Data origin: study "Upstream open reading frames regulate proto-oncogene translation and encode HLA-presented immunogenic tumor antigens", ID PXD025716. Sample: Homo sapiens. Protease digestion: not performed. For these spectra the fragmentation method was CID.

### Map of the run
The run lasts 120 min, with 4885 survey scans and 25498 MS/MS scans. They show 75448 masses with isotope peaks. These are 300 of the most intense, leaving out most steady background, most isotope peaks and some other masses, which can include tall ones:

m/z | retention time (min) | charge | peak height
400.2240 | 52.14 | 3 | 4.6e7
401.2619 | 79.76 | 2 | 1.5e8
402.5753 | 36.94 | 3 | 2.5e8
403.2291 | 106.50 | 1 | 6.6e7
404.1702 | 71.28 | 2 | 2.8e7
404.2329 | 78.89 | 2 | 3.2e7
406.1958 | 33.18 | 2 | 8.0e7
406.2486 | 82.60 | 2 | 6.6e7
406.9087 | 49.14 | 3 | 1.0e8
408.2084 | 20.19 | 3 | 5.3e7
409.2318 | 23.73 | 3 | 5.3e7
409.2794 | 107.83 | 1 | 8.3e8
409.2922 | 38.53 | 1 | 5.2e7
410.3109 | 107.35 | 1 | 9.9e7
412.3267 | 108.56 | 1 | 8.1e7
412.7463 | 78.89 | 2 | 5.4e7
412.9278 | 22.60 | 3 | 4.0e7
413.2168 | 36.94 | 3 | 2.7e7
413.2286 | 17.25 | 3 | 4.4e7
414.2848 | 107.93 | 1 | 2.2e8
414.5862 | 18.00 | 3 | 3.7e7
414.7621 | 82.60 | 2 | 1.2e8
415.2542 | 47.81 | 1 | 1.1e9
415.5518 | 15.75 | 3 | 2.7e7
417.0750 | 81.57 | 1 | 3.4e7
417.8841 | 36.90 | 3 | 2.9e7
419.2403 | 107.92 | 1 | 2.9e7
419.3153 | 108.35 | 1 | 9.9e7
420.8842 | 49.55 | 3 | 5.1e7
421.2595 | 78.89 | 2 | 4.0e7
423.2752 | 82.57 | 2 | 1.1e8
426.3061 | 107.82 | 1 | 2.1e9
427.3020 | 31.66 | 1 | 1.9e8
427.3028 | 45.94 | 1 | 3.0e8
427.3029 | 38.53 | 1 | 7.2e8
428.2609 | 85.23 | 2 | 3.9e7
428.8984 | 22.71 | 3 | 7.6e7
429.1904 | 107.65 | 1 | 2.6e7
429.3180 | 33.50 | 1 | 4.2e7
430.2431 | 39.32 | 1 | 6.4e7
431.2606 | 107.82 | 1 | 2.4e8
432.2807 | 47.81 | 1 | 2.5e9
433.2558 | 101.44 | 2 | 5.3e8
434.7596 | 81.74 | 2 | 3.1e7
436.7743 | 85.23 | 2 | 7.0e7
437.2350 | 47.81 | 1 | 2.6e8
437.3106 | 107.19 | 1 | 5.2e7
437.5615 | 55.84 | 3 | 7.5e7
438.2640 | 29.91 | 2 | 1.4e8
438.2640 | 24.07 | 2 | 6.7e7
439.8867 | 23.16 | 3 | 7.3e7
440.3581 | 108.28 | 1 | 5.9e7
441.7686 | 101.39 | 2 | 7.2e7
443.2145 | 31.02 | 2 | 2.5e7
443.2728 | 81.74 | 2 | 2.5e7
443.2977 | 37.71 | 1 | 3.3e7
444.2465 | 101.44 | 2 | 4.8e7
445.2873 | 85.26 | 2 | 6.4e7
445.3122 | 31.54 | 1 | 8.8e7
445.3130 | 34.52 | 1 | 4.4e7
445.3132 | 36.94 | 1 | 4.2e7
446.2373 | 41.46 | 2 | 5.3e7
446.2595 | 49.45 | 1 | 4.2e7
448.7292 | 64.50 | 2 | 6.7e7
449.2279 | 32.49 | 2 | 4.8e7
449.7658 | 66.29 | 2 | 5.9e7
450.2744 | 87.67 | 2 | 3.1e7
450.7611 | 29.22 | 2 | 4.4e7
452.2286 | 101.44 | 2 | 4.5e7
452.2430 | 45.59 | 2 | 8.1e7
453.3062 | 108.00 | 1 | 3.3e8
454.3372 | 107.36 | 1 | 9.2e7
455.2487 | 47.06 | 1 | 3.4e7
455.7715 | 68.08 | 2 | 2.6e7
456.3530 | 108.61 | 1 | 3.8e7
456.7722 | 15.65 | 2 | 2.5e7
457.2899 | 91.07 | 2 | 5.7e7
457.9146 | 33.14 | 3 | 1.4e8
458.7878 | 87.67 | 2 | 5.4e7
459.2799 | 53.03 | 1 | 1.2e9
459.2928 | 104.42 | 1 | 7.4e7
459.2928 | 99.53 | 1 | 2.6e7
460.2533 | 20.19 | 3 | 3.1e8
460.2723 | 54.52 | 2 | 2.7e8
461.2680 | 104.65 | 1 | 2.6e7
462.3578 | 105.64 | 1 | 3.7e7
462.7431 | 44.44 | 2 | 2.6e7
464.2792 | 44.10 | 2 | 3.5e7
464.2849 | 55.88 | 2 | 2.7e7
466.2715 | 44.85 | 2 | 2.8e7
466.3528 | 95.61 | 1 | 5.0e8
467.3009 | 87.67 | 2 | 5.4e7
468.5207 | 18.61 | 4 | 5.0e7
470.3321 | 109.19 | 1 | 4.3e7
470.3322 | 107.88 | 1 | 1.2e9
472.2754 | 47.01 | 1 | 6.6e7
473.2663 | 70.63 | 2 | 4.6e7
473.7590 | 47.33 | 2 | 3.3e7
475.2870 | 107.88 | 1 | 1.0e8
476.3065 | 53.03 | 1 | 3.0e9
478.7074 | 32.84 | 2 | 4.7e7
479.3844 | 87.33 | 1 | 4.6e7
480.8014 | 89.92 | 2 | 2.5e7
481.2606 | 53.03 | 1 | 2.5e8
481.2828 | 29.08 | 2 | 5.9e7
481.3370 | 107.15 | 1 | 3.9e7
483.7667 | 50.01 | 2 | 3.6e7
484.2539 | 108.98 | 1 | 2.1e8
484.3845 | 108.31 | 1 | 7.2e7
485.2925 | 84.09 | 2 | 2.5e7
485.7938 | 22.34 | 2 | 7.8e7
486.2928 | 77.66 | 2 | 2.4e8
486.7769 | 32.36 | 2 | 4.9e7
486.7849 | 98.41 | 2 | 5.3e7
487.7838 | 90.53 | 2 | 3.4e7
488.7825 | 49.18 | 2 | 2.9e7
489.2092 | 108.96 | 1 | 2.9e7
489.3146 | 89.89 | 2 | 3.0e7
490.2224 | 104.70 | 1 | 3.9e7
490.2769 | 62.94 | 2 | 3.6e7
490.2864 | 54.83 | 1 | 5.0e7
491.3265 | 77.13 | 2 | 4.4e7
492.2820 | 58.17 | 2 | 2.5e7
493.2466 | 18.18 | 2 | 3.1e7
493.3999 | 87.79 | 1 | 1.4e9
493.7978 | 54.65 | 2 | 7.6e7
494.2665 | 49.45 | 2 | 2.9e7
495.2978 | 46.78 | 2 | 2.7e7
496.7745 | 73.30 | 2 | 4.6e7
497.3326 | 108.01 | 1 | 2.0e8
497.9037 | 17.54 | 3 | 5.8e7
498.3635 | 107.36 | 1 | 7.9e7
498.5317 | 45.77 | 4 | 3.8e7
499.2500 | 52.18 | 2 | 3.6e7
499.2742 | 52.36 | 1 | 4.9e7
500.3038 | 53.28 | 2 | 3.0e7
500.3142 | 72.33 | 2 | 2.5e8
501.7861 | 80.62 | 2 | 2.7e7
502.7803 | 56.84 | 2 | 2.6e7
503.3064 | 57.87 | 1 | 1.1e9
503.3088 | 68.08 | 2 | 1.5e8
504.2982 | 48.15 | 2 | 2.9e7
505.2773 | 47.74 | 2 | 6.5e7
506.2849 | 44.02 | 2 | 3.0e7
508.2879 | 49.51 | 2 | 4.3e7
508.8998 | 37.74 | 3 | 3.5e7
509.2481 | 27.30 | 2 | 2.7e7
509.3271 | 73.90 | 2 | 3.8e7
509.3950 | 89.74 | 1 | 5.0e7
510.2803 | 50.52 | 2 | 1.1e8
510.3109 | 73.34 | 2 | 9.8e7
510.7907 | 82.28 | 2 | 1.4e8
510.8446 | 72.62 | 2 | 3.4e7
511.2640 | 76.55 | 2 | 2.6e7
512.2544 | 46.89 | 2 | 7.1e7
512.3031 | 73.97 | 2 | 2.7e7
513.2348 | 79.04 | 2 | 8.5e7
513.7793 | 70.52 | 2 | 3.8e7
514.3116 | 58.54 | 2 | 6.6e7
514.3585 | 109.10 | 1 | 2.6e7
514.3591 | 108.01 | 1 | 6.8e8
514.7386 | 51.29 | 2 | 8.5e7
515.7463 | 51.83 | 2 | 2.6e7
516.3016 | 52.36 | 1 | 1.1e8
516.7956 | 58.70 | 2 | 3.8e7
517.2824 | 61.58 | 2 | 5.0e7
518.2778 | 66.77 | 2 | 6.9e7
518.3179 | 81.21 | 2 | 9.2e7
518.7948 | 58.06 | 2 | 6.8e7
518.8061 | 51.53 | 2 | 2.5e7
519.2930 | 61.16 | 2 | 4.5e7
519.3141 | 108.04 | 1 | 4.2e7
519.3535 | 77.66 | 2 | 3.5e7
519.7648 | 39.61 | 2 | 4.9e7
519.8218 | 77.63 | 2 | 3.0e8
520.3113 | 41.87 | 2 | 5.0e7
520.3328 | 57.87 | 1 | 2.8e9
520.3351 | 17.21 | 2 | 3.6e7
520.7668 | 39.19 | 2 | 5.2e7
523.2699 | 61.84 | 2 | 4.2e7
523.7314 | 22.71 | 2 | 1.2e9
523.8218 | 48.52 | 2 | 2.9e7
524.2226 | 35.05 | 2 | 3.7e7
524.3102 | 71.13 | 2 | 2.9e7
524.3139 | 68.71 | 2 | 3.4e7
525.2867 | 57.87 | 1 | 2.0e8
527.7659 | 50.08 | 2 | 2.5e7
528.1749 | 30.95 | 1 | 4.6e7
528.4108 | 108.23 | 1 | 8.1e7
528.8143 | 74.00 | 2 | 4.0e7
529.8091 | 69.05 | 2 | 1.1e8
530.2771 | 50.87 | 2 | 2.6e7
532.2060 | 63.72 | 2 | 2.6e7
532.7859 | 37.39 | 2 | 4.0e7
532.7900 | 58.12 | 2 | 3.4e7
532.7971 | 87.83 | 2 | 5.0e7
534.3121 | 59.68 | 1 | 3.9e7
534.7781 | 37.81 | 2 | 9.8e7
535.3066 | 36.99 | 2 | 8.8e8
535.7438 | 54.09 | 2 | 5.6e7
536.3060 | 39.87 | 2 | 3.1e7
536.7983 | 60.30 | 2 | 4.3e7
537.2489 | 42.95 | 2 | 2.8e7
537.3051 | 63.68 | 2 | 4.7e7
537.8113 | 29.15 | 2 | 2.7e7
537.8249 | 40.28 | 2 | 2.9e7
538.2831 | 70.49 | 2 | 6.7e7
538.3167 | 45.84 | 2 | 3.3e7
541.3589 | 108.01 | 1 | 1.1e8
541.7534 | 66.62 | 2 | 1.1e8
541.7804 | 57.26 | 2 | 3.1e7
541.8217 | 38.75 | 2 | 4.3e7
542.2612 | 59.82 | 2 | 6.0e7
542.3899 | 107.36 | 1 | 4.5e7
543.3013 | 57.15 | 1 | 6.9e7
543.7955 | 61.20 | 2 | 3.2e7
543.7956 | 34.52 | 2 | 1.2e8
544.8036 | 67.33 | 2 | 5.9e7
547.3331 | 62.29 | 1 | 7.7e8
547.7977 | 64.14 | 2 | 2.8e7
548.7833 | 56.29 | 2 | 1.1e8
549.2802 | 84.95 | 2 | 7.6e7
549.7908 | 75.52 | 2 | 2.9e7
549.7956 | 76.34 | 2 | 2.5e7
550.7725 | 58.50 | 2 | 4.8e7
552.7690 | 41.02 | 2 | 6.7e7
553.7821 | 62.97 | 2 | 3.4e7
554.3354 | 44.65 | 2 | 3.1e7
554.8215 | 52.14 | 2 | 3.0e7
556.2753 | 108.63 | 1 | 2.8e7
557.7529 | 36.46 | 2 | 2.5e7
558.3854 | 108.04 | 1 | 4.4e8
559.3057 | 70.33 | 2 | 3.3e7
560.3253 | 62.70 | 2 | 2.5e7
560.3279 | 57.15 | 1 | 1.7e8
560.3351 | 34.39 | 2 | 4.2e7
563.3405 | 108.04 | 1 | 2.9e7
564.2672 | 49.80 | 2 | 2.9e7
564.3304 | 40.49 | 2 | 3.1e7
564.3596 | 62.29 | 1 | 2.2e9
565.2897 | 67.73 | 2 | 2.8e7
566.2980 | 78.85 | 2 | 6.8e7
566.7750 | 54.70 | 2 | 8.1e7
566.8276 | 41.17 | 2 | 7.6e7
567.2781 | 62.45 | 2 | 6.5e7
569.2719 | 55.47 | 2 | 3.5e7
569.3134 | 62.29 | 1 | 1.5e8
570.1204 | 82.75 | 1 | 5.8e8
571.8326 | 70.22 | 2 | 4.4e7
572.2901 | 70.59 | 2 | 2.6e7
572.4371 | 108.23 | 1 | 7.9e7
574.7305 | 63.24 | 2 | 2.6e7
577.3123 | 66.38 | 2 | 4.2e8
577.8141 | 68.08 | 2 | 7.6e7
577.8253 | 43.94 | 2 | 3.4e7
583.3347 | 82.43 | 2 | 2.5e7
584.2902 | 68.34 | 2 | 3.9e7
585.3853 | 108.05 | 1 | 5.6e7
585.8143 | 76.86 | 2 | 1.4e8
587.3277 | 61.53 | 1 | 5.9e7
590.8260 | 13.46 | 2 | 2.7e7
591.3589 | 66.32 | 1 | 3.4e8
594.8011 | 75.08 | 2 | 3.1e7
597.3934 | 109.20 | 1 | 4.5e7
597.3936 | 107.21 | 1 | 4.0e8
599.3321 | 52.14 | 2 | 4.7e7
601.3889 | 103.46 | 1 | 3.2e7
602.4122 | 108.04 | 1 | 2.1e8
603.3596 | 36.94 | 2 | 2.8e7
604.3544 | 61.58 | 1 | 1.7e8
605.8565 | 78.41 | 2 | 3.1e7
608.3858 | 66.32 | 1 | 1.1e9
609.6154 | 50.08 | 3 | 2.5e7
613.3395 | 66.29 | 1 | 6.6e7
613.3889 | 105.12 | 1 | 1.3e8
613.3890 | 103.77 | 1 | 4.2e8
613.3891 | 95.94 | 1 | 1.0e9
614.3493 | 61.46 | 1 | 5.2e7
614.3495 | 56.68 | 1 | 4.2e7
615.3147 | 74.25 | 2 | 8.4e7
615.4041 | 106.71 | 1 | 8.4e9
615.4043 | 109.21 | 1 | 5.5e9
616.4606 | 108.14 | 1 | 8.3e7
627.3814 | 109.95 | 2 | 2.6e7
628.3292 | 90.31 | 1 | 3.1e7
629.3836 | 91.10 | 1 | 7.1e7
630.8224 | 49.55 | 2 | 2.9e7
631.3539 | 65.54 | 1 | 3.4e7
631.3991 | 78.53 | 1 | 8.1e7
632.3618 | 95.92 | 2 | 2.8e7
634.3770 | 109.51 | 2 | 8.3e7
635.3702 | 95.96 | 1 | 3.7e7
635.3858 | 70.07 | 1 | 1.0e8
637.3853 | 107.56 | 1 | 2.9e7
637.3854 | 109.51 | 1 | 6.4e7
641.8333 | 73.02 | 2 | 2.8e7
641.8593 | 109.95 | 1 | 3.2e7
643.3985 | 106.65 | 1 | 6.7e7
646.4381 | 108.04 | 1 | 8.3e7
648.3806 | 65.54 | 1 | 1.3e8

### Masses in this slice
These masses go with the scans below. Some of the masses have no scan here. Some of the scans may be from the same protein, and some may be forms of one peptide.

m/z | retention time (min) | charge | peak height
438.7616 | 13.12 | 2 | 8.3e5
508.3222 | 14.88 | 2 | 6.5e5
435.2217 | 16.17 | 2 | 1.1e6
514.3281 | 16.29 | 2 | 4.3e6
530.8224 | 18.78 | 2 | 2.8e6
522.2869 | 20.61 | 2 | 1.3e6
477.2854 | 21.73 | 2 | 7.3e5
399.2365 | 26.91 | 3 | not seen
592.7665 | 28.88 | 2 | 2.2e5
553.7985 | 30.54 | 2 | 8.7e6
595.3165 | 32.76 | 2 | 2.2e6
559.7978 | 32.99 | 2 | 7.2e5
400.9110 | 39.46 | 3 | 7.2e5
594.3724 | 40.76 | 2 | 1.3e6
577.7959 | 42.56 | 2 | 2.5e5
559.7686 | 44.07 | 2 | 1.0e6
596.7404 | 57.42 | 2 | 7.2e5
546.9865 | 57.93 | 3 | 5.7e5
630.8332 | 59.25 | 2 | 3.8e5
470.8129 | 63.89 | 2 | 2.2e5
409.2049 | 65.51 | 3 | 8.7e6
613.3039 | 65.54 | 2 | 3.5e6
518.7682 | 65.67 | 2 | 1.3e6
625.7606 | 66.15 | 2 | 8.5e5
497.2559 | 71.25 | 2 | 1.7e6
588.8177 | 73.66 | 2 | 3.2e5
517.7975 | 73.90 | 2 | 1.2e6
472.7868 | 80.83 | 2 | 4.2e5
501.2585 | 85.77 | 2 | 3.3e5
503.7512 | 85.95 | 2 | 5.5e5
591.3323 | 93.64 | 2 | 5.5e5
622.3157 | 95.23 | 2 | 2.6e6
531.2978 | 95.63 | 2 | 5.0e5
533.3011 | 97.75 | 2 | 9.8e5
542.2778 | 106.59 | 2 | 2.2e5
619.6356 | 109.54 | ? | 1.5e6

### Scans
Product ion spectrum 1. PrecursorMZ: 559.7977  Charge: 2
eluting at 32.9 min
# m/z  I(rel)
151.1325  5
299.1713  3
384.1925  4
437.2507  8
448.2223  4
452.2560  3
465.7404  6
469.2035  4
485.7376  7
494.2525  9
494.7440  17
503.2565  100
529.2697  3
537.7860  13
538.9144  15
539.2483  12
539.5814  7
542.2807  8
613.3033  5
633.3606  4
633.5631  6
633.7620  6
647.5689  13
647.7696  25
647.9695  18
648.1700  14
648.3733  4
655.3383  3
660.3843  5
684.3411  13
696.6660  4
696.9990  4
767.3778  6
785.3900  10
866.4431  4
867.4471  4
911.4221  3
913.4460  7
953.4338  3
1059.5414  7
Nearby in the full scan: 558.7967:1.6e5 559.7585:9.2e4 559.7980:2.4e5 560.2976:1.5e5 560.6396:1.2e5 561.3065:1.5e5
Peaks accounted for:
299.1713	y3-H2O
465.7404	b7 2+
485.7376	b8-NH3 2+
494.2525	b8 2+
613.3033	b4-NH3
684.3411	b5-NH3
785.3900	b6-NH3
913.4460	b7-NH3
Best hit: RRMWATQGL 90%
Source protein: Mesencephalic astrocyte-derived neurotrophic factor (MANF, P55145)

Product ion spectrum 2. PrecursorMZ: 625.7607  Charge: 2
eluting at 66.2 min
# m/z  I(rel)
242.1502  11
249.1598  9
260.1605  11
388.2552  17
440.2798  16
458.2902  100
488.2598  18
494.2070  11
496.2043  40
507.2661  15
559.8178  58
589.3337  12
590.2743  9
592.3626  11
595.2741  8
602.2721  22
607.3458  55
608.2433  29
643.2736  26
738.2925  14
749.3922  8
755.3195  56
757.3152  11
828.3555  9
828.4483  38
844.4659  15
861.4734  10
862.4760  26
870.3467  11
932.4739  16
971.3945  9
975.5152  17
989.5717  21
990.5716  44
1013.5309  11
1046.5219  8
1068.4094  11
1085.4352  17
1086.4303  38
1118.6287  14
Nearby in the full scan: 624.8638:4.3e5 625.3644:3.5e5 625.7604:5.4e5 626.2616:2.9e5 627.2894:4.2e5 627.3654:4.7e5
Peaks accounted for:
494.2070	b4
496.2043	y4
643.2736	y5
738.2925	b6-NH3
755.3195	b6
757.3152	y6
828.3555	y7
870.3467	b7
971.3945	b8
1068.4094	b9-NH3
1085.4352	b9
Best hit: MYQANFDTNF 99%
Source protein: Cytoplasmic FMR1-interacting protein 2 (CYFIP2, Q96F07)

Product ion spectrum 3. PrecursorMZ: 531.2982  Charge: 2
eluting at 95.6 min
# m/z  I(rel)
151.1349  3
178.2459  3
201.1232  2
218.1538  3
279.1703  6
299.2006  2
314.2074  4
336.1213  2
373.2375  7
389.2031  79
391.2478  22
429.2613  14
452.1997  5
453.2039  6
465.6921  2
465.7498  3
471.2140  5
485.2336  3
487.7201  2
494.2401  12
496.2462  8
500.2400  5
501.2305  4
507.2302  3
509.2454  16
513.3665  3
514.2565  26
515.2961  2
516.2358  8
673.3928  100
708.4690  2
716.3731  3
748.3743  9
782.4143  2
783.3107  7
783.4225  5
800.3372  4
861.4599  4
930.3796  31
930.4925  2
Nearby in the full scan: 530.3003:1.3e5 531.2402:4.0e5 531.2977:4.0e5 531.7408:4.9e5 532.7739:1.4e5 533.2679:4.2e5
Peaks accounted for:
201.1232	b2
279.1703	y2
314.2074	b3
783.4225	b8
930.4925	b9
Best hit: VTLSDLPGFL 15%; ALLDLFSPSV 15%; SILKEDPFL 5%; something unlisted 65%
More than one peptide fits the precursor and some of the fragments.

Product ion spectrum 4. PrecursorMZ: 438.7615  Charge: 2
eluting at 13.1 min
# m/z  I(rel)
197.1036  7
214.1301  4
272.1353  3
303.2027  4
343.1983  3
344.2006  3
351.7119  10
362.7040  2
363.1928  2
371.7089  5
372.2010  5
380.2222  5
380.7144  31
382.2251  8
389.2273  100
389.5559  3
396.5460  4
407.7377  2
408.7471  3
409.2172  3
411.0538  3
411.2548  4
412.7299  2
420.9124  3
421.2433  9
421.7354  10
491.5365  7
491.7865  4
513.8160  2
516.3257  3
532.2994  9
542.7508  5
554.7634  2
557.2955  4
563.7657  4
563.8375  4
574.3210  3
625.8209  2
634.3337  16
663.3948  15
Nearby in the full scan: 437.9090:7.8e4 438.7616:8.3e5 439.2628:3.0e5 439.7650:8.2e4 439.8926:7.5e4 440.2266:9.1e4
Peaks accounted for:
197.1036	b2-NH3
214.1301	b2
303.2027	y3
343.1983	b6-NH3 2+
351.7119	b6 2+
371.7089	b7-NH3 2+
380.2222	b7 2+
516.3257	y5
557.2955	b5-NH3
574.3210	b5
663.3948	y6
Best hit: GRFGRKGV 99%
Source protein: Eukaryotic initiation factor 4A-I (EIF4A1, P60842) (or a close relative)

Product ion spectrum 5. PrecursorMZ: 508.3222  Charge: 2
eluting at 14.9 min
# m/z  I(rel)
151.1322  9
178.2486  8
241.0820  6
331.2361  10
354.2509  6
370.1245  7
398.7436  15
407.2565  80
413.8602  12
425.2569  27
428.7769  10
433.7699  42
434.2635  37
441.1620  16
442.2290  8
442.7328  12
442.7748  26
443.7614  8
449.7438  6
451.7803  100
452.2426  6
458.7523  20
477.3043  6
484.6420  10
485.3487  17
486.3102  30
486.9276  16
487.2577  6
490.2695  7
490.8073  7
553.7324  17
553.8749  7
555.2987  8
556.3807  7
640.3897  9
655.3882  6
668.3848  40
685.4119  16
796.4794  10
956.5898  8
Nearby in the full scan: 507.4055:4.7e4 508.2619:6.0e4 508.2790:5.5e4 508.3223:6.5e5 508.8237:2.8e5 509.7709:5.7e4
Peaks accounted for:
331.2361	y3
398.7436	b7-NH3 2+
407.2565	b7 2+
433.7699	b8-H2O 2+
434.2635	b8-NH3 2+
442.7748	b8 2+
555.2987	b5-NH3
668.3848	b6-NH3
685.4119	b6
796.4794	b7-NH3
Best hit: RRTSAIKAL 75%; RRVVSSKAI 15%
More than one peptide fits the precursor and some of the fragments.
Source protein: N-acylethanolamine-hydrolyzing acid amidase (NAAA, Q02083), if the peptide is right

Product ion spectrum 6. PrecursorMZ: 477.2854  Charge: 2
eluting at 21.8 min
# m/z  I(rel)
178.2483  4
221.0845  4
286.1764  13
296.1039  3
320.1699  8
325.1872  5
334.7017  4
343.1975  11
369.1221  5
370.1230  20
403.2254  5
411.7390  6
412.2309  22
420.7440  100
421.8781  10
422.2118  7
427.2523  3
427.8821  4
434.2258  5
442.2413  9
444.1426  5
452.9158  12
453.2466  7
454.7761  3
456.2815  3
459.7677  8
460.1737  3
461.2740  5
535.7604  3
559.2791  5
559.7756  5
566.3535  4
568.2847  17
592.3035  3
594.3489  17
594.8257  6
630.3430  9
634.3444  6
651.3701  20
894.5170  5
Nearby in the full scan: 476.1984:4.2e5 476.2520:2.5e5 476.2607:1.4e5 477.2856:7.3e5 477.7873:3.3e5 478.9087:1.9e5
Peaks accounted for:
286.1764	y3
325.1872	y4-H2O
334.7017	b6 2+
343.1975	y4
403.2254	b8-NH3 2+
411.7390	b8 2+
427.2523	b3
456.2815	y5
594.3489	b5-NH3
651.3701	b6-NH3
Best hit: RRNALGPGL 99%
Source protein: Leucine-rich repeat-containing protein 47 (LRRC47, Q8N1G4)

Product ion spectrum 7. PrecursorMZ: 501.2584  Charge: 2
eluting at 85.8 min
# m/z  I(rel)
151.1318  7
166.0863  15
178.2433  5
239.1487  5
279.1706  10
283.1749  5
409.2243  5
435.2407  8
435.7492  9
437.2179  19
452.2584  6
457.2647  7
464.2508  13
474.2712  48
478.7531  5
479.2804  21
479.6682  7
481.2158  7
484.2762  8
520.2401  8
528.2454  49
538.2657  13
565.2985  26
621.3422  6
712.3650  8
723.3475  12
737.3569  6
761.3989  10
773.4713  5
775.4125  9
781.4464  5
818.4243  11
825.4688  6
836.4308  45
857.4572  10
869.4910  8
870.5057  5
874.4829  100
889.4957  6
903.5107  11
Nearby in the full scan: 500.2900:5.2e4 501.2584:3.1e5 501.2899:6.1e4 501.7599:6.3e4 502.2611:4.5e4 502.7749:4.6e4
Peaks accounted for:
166.0863	y1
279.1706	y2
409.2243	a4
437.2179	b4
464.2508	y4
538.2657	b5
565.2985	y5
712.3650	y6
723.3475	b7
818.4243	b8-H2O
836.4308	b8
Best hit: AAFFTGQIF 99%
Source protein: Krev interaction trapped protein 1 (KRIT1, O00522)

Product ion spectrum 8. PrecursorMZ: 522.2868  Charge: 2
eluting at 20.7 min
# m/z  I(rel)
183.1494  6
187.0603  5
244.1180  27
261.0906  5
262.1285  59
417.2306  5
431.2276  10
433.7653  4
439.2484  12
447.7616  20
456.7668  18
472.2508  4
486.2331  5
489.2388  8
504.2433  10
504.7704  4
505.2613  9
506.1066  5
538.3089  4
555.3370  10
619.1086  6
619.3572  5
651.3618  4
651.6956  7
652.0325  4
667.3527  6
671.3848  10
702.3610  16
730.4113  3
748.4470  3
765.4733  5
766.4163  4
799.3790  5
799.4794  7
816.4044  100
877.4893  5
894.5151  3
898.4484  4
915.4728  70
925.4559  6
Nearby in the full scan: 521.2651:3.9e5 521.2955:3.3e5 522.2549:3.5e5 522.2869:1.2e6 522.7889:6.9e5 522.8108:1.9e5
Peaks accounted for:
261.0906	y2-H2O
439.2484	b8-NH3 2+
447.7616	b8 2+
489.2388	y4
538.3089	b5-NH3
555.3370	b5
702.3610	y6
748.4470	b7-NH3
765.4733	b7
799.3790	y7-NH3
816.4044	y7
877.4893	b8-NH3
894.5151	b8
898.4484	y8-NH3
915.4728	y8
Best hit: KVNGRPLEM 99%
Source protein: Small ribosomal subunit protein uS9 (RPS16, P62249)

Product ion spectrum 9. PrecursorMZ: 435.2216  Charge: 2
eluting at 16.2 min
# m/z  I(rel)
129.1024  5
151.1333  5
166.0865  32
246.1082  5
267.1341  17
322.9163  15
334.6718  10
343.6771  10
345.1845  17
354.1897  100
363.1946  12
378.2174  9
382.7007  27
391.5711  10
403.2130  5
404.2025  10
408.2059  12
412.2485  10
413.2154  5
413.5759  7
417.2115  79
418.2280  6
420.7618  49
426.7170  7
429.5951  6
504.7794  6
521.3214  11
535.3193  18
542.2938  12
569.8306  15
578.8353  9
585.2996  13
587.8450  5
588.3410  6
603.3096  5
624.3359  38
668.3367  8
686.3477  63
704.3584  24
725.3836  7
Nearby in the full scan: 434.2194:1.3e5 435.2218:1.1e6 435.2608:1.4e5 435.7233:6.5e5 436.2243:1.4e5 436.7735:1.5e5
Peaks accounted for:
166.0865	y1
246.1082	b3
267.1341	y2
343.6771	b8-H2O 2+
354.1897	y7-H2O 2+
363.1946	y7 2+
382.7007	y8-H2O 2+
413.2154	b5-H2O
585.2996	b7-H2O
603.3096	b7
624.3359	y6
686.3477	b8-H2O
704.3584	b8
725.3836	y7
Best hit: SGTGKTATF 98%
Source protein: Eukaryotic initiation factor 4A-I (EIF4A1, P60842) (or a close relative)

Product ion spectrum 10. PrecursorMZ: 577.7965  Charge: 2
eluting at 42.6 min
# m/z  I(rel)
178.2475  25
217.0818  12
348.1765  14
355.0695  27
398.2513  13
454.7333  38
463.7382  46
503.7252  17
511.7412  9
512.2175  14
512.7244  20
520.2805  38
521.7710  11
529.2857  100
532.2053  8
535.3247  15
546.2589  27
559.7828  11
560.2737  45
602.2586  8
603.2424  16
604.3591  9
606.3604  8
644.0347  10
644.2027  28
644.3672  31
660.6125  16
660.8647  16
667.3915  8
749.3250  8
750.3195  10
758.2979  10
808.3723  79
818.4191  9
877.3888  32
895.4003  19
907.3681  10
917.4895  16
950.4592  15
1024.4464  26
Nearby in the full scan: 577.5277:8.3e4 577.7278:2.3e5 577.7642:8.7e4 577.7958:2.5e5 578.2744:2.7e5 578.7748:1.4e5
Peaks accounted for:
503.7252	b8-NH3 2+
532.2053	b4-NH3
535.3247	y4
602.2586	b5-H2O
603.2424	b5-NH3
606.3604	y5
749.3250	b6-H2O
750.3195	b6-NH3
877.3888	b7-H2O
895.4003	b7
Best hit: QYQEAFQKL 90%
Source protein: Gem-associated protein 5 (GEMIN5, Q8TEQ6)

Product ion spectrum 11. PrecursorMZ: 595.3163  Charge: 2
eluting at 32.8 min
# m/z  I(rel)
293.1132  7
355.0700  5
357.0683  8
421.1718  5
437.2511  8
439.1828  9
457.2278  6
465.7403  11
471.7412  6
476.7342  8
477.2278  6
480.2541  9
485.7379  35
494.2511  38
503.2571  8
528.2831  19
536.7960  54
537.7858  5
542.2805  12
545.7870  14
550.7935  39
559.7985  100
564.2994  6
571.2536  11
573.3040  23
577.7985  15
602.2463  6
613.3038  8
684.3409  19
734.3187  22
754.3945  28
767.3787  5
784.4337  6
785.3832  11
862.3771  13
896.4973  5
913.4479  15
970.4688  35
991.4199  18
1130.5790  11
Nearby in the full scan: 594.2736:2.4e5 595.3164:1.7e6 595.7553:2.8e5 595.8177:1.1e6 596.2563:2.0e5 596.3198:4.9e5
Peaks accounted for:
457.2278	b7-NH3 2+
465.7403	b7 2+
485.7379	b8-NH3 2+
494.2511	b8 2+
542.2805	b9-NH3 2+
550.7935	b9 2+
613.3038	b4-NH3
684.3409	b5-NH3
785.3832	b6-NH3
913.4479	b7-NH3
970.4688	b8-NH3
Best hit: RRMWATQGLA 90%
Source protein: Mesencephalic astrocyte-derived neurotrophic factor (MANF, P55145)

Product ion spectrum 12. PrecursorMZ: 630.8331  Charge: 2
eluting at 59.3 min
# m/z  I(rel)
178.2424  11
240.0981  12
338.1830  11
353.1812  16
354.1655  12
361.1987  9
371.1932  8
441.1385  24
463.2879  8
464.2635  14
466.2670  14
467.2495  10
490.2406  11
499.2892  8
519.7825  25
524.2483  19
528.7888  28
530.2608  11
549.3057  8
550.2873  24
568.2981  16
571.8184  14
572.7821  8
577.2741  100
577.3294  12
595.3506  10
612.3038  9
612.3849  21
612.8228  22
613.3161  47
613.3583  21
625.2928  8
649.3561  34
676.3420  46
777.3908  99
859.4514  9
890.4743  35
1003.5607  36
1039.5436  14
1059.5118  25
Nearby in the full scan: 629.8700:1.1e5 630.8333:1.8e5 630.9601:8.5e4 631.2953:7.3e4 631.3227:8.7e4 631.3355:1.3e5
Peaks accounted for:
240.0981	b2-H2O
353.1812	b3-H2O
354.1655	b3-NH3
361.1987	y2
371.1932	b3
466.2670	b4-H2O
467.2495	b4-NH3
490.2406	y3
519.7825	b9-H2O 2+
528.7888	b9 2+
568.2981	b5-NH3
577.2741	y4
676.3420	y5
777.3908	y6
890.4743	y7
1003.5607	y8
1039.5436	b9-NH3
Best hit: QELLTVSERW 99%
Source protein: Lysine-specific demethylase 5A (KDM5A, P29375)

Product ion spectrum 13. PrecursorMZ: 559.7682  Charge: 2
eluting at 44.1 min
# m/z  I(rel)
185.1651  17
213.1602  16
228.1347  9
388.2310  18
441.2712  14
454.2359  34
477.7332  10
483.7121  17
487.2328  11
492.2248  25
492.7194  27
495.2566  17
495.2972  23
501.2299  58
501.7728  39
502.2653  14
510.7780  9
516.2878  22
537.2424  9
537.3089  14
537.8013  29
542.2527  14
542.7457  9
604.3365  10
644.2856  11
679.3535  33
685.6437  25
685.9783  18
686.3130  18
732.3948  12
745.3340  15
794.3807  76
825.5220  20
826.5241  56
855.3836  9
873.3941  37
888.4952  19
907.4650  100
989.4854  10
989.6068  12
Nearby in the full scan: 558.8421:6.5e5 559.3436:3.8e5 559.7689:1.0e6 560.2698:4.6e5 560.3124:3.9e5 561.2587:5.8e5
Peaks accounted for:
228.1347	y2-H2O
492.2248	b8-H2O 2+
492.7194	b8-NH3 2+
501.2299	b8 2+
644.2856	b5
745.3340	b6
855.3836	b7-H2O
873.3941	b7
Best hit: MLHDFTQQV 99%
Source protein: Phosphatidylinositol 4,5-bisphosphate 3-kinase catalytic subunit gamma isoform (PIK3CG, P48736)
Looks chimeric with: VLIDYQRNV, charge 2, m/z 560.31; its peaks: b2 213.1602, y3 388.2310, b4 441.2712, y4 516.2878, b5 604.3365, y5 679.3535, b6 732.3948, y6 794.3807, b7 888.4952, y7 907.4650

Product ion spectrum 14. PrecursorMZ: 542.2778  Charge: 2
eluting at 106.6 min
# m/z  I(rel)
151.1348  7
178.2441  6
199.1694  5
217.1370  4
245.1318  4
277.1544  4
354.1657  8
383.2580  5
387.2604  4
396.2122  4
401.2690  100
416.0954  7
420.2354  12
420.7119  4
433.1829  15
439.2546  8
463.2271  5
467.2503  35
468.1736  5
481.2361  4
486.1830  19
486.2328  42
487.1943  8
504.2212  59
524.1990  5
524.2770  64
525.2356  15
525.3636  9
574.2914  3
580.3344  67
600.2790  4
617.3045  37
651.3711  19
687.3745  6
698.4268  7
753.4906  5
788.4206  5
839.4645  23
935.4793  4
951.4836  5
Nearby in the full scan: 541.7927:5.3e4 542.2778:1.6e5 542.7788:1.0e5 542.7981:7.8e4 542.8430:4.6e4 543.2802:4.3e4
Peaks accounted for:
354.1657	b3
433.1829	y3
439.2546	a4
467.2503	b4
487.1943	y4-NH3
504.2212	y4
580.3344	b5
600.2790	y5-NH3
617.3045	y5
651.3711	b6
Best hit: [Gln->pyro-Glu]-QELLLANNW 99%
Source protein: Gem-associated protein 5 (GEMIN5, Q8TEQ6)

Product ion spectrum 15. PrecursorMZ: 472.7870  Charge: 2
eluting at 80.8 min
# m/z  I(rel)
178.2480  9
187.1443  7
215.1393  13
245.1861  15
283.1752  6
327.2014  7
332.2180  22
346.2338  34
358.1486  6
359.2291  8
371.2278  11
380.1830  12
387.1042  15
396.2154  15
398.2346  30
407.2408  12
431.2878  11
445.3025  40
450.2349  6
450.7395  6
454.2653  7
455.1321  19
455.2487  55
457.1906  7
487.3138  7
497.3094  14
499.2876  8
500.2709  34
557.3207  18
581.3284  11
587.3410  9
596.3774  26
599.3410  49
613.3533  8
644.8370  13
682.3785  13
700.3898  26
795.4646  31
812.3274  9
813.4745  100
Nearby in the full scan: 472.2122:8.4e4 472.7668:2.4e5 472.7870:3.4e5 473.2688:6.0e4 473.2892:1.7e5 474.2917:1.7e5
Peaks accounted for:
215.1393	a2
245.1861	y2
332.2180	y3
371.2278	b3
398.2346	b7-H2O 2+
407.2408	b7 2+
445.3025	y4
500.2709	b4
613.3533	b5
682.3785	b6-H2O
700.3898	b6
795.4646	b7-H2O
813.4745	b7
Best hit: LEKEISLL 65%; GSIEIVTIL 10%; LLDGTVTLI 10%; something unlisted 15%
More than one peptide fits the precursor and some of the fragments.

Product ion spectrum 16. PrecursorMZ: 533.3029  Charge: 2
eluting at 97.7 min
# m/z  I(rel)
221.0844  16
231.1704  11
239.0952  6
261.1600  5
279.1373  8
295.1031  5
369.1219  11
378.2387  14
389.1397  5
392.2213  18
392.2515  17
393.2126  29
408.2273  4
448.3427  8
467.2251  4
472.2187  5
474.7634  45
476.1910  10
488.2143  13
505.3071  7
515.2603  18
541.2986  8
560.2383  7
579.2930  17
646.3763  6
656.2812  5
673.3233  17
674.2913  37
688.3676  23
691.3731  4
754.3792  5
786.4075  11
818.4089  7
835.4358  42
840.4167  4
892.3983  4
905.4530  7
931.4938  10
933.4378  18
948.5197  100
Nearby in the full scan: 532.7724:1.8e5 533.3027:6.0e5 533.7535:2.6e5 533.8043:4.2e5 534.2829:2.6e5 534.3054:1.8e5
Peaks accounted for:
231.1704	y2
378.2387	y3
408.2273	internal FFL
541.2986	b5
688.3676	b6
754.3792	y6
818.4089	b7-NH3
835.4358	b7
931.4938	b8-NH3
948.5197	b8
Best hit: VLVNDFFLV 99%
Source protein: Eukaryotic translation initiation factor 3 subunit E (EIF3E, P60228)
Looks chimeric with: ALMDEILM[Oxidation]L, charge 2, m/z 532.77; its peaks: y2 279.1373, y3 392.2213, y4 505.3071, b5 560.2383, b6 673.3233, b7 786.4075, b8 933.4378

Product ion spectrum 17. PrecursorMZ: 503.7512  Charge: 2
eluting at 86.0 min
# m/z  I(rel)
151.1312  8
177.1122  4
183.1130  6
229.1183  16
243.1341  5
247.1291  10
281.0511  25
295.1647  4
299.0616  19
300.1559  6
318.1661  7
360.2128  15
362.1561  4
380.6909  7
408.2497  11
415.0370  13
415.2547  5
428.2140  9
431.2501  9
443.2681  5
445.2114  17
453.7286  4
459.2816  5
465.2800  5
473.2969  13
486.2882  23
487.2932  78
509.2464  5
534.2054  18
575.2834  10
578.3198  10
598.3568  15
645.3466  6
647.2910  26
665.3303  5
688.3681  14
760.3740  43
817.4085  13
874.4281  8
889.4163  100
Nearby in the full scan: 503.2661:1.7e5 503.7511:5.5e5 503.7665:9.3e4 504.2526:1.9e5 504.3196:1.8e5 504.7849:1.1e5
Peaks accounted for:
229.1183	y2-H2O
243.1341	internal LE
247.1291	y2
360.2128	y3
362.1561	b3
473.2969	y4
534.2054	b5
645.3466	y6
647.2910	b6
760.3740	b7
889.4163	b8
Best hit: MMVGDLLEV 99%
Source protein: Lysine-specific demethylase 5A (KDM5A, P29375)

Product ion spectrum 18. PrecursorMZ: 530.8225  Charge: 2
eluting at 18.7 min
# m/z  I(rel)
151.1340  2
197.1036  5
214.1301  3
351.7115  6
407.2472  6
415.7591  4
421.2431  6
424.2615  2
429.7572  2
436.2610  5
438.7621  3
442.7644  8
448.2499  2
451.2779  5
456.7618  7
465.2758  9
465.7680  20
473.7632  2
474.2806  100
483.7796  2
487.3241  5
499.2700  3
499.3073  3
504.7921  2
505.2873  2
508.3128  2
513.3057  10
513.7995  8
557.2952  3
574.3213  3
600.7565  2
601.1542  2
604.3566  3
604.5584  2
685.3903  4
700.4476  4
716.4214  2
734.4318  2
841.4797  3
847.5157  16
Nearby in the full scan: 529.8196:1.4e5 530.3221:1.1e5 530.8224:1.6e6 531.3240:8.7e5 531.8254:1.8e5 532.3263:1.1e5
Relative to scan 4, the neutral mass is about 184.12 Da heavier. The peaks in common include scan 4's b2, b5 and b6 2+. Shifted by that mass: that scan's y3 to 487.3241 (y5 here), y5 to 700.4476 (y7 here), y6 to 847.5157 (y8 here).
Peaks accounted for:
197.1036	b2-NH3
214.1301	b2
351.7115	b6 2+
421.2431	b8-NH3 2+
424.2615	y8 2+
429.7572	b8 2+
456.7618	b9-NH3 2+
465.2758	b9 2+
487.3241	y5
557.2952	b5-NH3
574.3213	b5
685.3903	b6-NH3
700.4476	y7
841.4797	b8-NH3
847.5157	y8
Best hit: GRFGRKGVAI 99%
Source protein: Eukaryotic initiation factor 4A-I (EIF4A1, P60842) (or a close relative)

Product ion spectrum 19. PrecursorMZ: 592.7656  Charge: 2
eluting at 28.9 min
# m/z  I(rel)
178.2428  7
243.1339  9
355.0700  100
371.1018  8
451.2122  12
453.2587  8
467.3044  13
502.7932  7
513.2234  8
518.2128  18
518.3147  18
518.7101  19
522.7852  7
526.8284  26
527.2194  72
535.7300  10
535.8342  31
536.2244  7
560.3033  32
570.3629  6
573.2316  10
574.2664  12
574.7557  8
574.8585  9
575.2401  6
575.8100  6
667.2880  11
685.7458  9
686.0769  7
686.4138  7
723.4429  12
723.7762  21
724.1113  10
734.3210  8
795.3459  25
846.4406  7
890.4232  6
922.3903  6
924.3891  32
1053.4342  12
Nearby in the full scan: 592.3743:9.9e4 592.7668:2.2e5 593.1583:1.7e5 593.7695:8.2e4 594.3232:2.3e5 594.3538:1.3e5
Peaks accounted for:
243.1339	y2-H2O
451.2122	b3
518.2128	b8-H2O 2+
518.7101	b8-NH3 2+
527.2194	b8 2+
667.2880	b5
734.3210	y6
795.3459	b6
890.4232	y7
924.3891	b7
1053.4342	b8
Best hit: MYRSEQEEL 99%
Source protein: Protein KRI1 homolog (KRI1, Q8N9T8)

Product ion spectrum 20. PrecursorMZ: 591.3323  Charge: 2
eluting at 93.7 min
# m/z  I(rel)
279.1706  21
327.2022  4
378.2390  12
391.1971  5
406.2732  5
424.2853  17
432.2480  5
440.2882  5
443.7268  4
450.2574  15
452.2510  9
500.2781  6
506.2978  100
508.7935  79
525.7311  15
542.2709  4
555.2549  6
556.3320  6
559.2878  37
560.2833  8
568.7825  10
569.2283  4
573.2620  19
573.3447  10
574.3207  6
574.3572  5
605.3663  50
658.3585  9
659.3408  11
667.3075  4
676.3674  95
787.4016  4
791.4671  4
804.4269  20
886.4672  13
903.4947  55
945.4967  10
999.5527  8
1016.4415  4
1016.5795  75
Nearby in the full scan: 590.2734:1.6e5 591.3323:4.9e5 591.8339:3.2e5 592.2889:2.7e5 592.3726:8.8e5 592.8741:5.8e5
Peaks accounted for:
279.1706	y2
327.2022	internal VVQ
378.2390	y3
391.1971	b3
440.2882	internal VQVL
506.2978	y4
559.2878	b5-H2O
605.3663	y5
658.3585	b6-H2O
659.3408	b6-NH3
676.3674	b6
787.4016	b7-NH3
791.4671	y7
804.4269	b7
886.4672	b8-NH3
903.4947	b8
999.5527	b9-NH3
1016.5795	b9
Best hit: YLNSVVQVLF 99%
Source protein: Ubiquitin carboxyl-terminal hydrolase 5 (USP5, P45974)

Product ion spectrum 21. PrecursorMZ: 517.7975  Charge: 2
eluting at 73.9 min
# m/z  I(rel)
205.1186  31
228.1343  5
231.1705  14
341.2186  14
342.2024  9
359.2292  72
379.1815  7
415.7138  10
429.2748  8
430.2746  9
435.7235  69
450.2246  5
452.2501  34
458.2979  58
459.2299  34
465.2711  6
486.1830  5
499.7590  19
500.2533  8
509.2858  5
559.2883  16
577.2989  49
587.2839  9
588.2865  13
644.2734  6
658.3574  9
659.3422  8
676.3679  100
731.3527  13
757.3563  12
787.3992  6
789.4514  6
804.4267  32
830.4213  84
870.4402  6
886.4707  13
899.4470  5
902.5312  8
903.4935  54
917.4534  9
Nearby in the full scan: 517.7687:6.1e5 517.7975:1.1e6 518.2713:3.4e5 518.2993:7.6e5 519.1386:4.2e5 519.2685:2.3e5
Relative to scan 20, the neutral mass is about 147.07 Da lighter. Recurring here: that scan's b6, b7 and b8. Shifted by that mass: that scan's y3 to 231.1705 (y2 here), y4 to 359.2292 (y3 here), y5 to 458.2979 (y4 here).
Peaks accounted for:
228.1343	internal LN
231.1705	y2
341.2186	y3-H2O
342.2024	y3-NH3
359.2292	y3
458.2979	y4
509.2858	precursor-NH3 2+
559.2883	b5-H2O
577.2989	b5
658.3574	b6-H2O
659.3422	b6-NH3
676.3679	b6
787.3992	b7-NH3
804.4267	b7
886.4707	b8-NH3
903.4935	b8
Best hit: YLNSVVQVL 99%
Source protein: Ubiquitin carboxyl-terminal hydrolase 5 (USP5, P45974)

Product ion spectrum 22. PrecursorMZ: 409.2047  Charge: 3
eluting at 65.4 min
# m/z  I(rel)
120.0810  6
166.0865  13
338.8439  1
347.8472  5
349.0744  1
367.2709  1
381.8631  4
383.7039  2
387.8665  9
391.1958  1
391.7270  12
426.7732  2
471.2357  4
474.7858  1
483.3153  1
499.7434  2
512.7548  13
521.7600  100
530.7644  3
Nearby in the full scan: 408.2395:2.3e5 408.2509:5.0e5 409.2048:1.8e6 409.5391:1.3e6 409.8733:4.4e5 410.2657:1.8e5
Peaks accounted for:
120.0810	immonium F
166.0865	y1
471.2357	b7-H2O 2+
521.7600	b8-H2O 2+
530.7644	b8 2+
Best hit: EEFRIHFTF 60%; something unlisted 40%
Source protein: Integrin alpha-M (ITGAM, P11215), if the peptide is right

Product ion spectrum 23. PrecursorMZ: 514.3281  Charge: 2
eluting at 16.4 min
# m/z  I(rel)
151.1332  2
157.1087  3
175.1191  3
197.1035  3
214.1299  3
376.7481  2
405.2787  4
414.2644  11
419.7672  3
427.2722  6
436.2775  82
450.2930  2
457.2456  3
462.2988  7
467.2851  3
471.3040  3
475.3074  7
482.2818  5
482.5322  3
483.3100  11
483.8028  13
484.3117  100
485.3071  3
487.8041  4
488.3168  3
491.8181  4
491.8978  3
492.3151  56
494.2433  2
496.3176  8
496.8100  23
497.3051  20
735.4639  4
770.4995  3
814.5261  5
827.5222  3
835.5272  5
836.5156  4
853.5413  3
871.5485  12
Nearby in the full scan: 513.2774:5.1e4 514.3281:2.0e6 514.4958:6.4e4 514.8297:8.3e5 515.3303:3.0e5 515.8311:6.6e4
Peaks accounted for:
157.1087	y1-H2O
175.1191	y1
197.1035	b2-NH3
214.1299	b2
376.7481	b7 2+
427.2722	b8 2+
488.3168	y4
735.4639	b7-NH3
814.5261	y7
835.5272	b8-H2O
836.5156	b8-NH3
853.5413	b8
Best hit: GRIGRLVTR 90%
Source protein: Glyceraldehyde-3-phosphate dehydrogenase (GAPDH, P04406)

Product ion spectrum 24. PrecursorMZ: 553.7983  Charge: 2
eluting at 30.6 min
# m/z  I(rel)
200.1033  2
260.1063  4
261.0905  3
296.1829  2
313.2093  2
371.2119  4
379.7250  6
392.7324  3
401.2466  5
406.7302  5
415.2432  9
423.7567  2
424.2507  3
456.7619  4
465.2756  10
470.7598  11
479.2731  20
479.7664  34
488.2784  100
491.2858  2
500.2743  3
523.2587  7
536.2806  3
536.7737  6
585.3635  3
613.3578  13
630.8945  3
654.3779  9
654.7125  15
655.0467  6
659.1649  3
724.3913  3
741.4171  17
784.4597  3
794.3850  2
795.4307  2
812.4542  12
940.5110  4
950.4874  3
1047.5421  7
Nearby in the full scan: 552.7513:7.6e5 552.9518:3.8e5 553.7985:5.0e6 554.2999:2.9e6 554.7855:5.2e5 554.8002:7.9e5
Peaks accounted for:
260.1063	y2-H2O
261.0905	y2-NH3
296.1829	b2-NH3
313.2093	b2
371.2119	b6-NH3 2+
379.7250	b6 2+
406.7302	b7-NH3 2+
415.2432	b7 2+
470.7598	b8-NH3 2+
479.2731	b8 2+
500.2743	b4-NH3
613.3578	b5-NH3
741.4171	b6-NH3
794.3850	y7
812.4542	b7-NH3
940.5110	b8-NH3
950.4874	y8
Best hit: RRFGIQAQM 99%
Source protein: Proteasome subunit beta type-3 (PSMB3, P49720)

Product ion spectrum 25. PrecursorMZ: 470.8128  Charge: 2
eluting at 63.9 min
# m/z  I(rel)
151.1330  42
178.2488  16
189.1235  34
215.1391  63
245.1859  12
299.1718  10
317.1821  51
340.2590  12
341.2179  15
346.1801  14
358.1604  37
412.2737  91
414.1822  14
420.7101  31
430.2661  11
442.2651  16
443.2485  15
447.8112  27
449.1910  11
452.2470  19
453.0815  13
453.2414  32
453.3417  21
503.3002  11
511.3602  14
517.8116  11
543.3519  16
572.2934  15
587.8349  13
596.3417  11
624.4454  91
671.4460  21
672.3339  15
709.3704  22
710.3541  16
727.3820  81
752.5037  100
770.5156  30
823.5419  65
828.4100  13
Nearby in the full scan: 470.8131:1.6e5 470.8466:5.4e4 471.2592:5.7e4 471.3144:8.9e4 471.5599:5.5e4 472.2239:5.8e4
Peaks accounted for:
189.1235	y2
299.1718	y3-H2O
317.1821	y3
412.2737	b8 2+
430.2661	y4
511.3602	b5
543.3519	y5
624.4454	b6
671.4460	y6
752.5037	b7
770.5156	y7
823.5419	b8
Best hit: GLVKLLQAV 99%
Source protein: Zinc finger and BTB domain-containing protein 40 (ZBTB40, Q9NUA8)

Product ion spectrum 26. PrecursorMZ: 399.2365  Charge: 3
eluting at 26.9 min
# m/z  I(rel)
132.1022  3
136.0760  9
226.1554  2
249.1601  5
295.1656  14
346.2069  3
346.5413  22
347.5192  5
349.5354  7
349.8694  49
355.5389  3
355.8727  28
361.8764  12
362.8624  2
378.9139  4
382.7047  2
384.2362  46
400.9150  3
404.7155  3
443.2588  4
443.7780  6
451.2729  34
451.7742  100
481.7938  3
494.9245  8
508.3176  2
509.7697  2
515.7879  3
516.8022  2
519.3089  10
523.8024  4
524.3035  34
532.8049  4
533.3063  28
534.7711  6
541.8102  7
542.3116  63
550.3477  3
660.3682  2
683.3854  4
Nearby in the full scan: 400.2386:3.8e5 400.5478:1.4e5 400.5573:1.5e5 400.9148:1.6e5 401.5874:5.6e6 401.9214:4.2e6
Peaks accounted for:
132.1022	y1
136.0760	immonium Y
295.1656	y2
451.2729	b7 2+
523.8024	b8-H2O 2+
532.8049	b8 2+
Best hit: RRYLSPKYI 80%; something unlisted 20%
Source protein: Eukaryotic initiation factor 4A-I (EIF4A1, P60842), if the peptide is right

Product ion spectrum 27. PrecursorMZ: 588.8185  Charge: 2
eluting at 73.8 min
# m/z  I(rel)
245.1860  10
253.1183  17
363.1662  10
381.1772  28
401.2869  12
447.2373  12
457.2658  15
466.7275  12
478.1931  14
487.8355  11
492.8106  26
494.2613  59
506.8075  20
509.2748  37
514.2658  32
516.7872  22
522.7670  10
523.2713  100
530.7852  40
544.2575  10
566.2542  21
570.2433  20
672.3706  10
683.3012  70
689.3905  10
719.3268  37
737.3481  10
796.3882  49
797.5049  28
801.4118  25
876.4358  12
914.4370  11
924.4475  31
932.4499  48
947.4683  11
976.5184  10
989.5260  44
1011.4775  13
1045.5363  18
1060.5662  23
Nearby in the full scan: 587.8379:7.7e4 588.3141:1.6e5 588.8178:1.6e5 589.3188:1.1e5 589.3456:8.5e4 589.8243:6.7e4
Peaks accounted for:
245.1860	y2
466.7275	b8 2+
514.2658	b9-H2O 2+
523.2713	b9 2+
672.3706	b6
801.4118	b7
914.4370	b8-H2O
932.4499	b8
976.5184	y8
1045.5363	b9
Best hit: SLDSRIEMLL 98%
Source protein: Histone-lysine N-methyltransferase SETD1A (SETD1A, O15047) (or a close relative)
Looks chimeric with: YYLNEIQSF, charge 2, m/z 588.78; its peaks: y2 253.1183, y3 381.1772, y4 494.2613, b5 683.3012, y6 737.3481, b6 796.3882, b7 924.4475, b8 1011.4775

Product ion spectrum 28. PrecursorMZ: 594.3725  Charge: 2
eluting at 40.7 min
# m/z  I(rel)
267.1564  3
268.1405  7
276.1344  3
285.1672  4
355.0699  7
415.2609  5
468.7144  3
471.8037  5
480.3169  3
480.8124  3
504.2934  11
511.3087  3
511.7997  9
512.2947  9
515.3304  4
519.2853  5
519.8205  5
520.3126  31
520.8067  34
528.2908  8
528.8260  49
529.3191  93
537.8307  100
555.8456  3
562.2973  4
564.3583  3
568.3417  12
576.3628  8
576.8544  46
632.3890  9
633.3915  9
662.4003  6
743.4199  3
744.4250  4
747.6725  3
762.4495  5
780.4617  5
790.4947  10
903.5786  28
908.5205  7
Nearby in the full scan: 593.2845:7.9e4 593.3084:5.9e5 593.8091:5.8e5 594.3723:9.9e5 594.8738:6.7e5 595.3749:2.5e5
Peaks accounted for:
267.1564	b2-H2O
268.1405	b2-NH3
285.1672	b2
415.2609	b6 2+
471.8037	b7 2+
515.3304	y4
519.8205	b8-H2O 2+
520.3126	b8-NH3 2+
528.8260	b8 2+
662.4003	y5
790.4947	y6
903.5786	y7
Best hit: QRLKFRLNL 99%
Source protein: Proteasome subunit beta type-3 (PSMB3, P49720)

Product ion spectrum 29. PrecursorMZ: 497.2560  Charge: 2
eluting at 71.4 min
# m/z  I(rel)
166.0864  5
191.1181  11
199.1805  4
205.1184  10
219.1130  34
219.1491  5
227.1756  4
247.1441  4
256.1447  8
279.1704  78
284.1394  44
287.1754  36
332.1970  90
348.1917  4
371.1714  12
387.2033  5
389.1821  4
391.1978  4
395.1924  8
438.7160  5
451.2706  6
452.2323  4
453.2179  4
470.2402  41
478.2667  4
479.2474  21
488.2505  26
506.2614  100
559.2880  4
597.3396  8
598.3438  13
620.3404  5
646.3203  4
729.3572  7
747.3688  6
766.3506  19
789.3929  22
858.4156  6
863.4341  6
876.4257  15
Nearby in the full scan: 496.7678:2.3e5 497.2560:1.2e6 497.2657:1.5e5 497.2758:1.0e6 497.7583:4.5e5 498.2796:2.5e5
Peaks accounted for:
205.1184	y2
219.1491	a2
247.1441	b2
348.1917	b3
371.1714	internal PWS
391.1978	y3
470.2402	y4-H2O
478.2667	a5
488.2505	y4
506.2614	b5
559.2880	y5
646.3203	y6
729.3572	y7-H2O
747.3688	y7
789.3929	b7
858.4156	b8-H2O
876.4257	b8
Best hit: FVTSAPWSV 99%
Source protein: C-terminal-binding protein 2 (CTBP2, P56545)

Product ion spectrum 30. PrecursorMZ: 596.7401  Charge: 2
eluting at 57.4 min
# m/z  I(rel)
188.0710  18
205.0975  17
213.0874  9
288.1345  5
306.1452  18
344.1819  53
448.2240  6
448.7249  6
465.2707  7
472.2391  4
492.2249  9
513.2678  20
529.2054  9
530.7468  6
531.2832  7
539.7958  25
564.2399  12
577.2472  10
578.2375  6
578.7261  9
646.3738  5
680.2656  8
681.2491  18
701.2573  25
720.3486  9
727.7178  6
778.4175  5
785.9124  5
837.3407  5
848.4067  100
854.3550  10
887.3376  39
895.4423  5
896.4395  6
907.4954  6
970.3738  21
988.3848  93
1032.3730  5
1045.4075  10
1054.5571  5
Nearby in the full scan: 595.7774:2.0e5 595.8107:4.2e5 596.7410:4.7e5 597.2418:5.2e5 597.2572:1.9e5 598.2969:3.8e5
Peaks accounted for:
205.0975	y1
288.1345	y2-H2O
306.1452	y2
492.2249	y3
701.2573	b6
887.3376	b7
970.3738	b8-H2O
988.3848	b8
Best hit: SESHMEWTW 90%
Source protein: Phosphatidate phosphatase LPIN2 (LPIN2, Q92539)
Looks chimeric with: VRWDYQPDI, charge 2, m/z 596.29; its peaks: y3 344.1819, y4 472.2391, b5 720.3486, b6 848.4067

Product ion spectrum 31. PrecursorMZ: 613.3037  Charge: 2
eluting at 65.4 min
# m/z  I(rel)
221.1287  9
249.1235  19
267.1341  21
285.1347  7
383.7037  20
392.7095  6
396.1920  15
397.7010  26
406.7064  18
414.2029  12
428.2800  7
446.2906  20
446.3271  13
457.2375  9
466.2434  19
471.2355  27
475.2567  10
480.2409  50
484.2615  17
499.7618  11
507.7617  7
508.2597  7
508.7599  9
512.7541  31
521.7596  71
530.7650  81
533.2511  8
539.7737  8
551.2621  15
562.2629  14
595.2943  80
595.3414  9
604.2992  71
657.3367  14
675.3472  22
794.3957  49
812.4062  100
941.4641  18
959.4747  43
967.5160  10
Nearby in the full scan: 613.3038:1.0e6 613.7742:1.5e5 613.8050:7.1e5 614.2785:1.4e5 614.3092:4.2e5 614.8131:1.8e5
Peaks accounted for:
249.1235	y2-H2O
267.1341	y2
285.1347	internal HF
396.1920	y3-H2O
397.7010	b6-H2O 2+
406.7064	b6 2+
414.2029	y3
471.2355	b7-H2O 2+
475.2567	y7-H2O 2+
480.2409	b7 2+
484.2615	y7 2+
521.7596	b8-H2O 2+
530.7650	b8 2+
533.2511	y4-H2O
539.7737	y8-H2O 2+
551.2621	y4
562.2629	b4
604.2992	precursor-H2O 2+
657.3367	b5-H2O
675.3472	b5
794.3957	b6-H2O
812.4062	b6
941.4641	b7-H2O
959.4747	b7
967.5160	y7
Best hit: EEFRIHFTF 99%
Source protein: Integrin alpha-M (ITGAM, P11215)

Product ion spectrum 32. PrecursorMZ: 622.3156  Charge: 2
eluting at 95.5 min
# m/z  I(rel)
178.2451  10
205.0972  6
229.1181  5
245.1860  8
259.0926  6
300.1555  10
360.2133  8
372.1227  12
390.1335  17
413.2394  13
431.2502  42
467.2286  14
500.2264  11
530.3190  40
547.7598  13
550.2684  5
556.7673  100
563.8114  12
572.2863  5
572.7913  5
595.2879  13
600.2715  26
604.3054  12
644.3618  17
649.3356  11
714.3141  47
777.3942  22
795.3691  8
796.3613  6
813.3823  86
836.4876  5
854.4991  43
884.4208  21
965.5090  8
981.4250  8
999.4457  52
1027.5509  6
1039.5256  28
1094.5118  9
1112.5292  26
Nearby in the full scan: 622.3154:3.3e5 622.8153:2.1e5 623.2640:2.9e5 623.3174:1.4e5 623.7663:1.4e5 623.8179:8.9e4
Peaks accounted for:
229.1181	internal DL
245.1860	y2
259.0926	b2
300.1555	internal ADL
360.2133	y3
372.1227	b3-H2O
390.1335	b3
413.2394	y4-H2O
431.2502	y4
530.3190	y5
600.2715	b5
644.3618	y6
714.3141	b6
795.3691	b7-H2O
796.3613	b7-NH3
813.3823	b7
836.4876	y8-H2O
854.4991	y8
884.4208	b8
999.4457	b9
1094.5118	b10-H2O
1112.5292	b10
Best hit: EEMPLNVADLI 99%
Source protein: Eukaryotic initiation factor 4A-I (EIF4A1, P60842)

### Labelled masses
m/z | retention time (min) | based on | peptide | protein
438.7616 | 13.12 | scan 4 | GRFGRKGV | EIF4A1 (or a close relative)
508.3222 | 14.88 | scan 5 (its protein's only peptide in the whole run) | RRTSAIKAL (uncertain) | NAAA, if the peptide is right (rests on one peptide)
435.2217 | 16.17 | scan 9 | SGTGKTATF | EIF4A1 (or a close relative)
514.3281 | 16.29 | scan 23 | GRIGRLVTR | GAPDH
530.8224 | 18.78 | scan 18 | GRFGRKGVAI | EIF4A1 (or a close relative)
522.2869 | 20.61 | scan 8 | KVNGRPLEM | RPS16
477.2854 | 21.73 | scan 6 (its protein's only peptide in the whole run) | RRNALGPGL | LRRC47 (rests on one peptide)
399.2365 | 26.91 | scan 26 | RRYLSPKYI (uncertain) | EIF4A1, if the peptide is right
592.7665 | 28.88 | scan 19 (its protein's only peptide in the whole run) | MYRSEQEEL | KRI1 (rests on one peptide)
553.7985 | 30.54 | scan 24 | RRFGIQAQM | PSMB3
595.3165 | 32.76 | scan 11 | RRMWATQGLA | MANF
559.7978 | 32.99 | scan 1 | RRMWATQGL | MANF
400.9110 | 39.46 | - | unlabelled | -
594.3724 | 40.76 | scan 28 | QRLKFRLNL | PSMB3
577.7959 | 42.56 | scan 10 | QYQEAFQKL | GEMIN5
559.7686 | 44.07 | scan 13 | MLHDFTQQV | PIK3CG
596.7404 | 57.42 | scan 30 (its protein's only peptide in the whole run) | SESHMEWTW | LPIN2 (rests on one peptide)
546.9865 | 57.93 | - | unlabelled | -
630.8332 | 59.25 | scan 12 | QELLTVSERW | KDM5A
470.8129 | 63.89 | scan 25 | GLVKLLQAV | ZBTB40
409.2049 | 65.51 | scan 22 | EEFRIHFTF (uncertain) | ITGAM, if the peptide is right
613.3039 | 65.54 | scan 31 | EEFRIHFTF | ITGAM
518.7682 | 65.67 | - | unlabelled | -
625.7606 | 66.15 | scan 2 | MYQANFDTNF | CYFIP2
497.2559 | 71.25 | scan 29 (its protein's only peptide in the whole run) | FVTSAPWSV | CTBP2 (rests on one peptide)
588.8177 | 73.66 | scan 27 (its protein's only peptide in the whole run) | SLDSRIEMLL | SETD1A (or a close relative) (rests on one peptide)
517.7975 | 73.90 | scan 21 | YLNSVVQVL | USP5
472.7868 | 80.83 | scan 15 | LEKEISLL (uncertain) | -
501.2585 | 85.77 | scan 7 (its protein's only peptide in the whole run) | AAFFTGQIF | KRIT1 (rests on one peptide)
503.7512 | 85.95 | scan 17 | MMVGDLLEV | KDM5A
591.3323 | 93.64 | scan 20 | YLNSVVQVLF | USP5
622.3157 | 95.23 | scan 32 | EEMPLNVADLI | EIF4A1
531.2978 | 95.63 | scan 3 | VTLSDLPGFL (only a guess) | -
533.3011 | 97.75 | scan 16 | VLVNDFFLV | EIF3E
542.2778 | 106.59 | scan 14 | [Gln->pyro-Glu]-QELLLANNW | GEMIN5
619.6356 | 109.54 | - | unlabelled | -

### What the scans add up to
- Scans 1 and 11: 2 peptides of Mesencephalic astrocyte-derived neurotrophic factor (MANF, P55145). These scans cover residues 2-11 of its 182 residues.
- Scans 4, 9, 18 and 32: 4 peptides of Eukaryotic initiation factor 4A-I (EIF4A1, P60842). These scans cover residues 78-86, 364-373 and 396-406 of its 406 residues. 3 of the peptides could also come from a close relative. Scan 26 may belong here too.
- Scans 10 and 14: 2 peptides of Gem-associated protein 5 (GEMIN5, Q8TEQ6). These scans cover residues 1093-1101 and 1175-1183 of its 1508 residues.
- Scans 12 and 17: 2 peptides of Lysine-specific demethylase 5A (KDM5A, P29375). These scans cover residues 946-955 and 1449-1457 of its 1690 residues.
- Scans 20 and 21: 2 peptides of Ubiquitin carboxyl-terminal hydrolase 5 (USP5, P45974). These scans cover residues 336-345 of its 858 residues.
- Scans 24 and 28: 2 peptides of Proteasome subunit beta type-3 (PSMB3, P49720). These scans cover residues 26-34 and 65-73 of its 205 residues.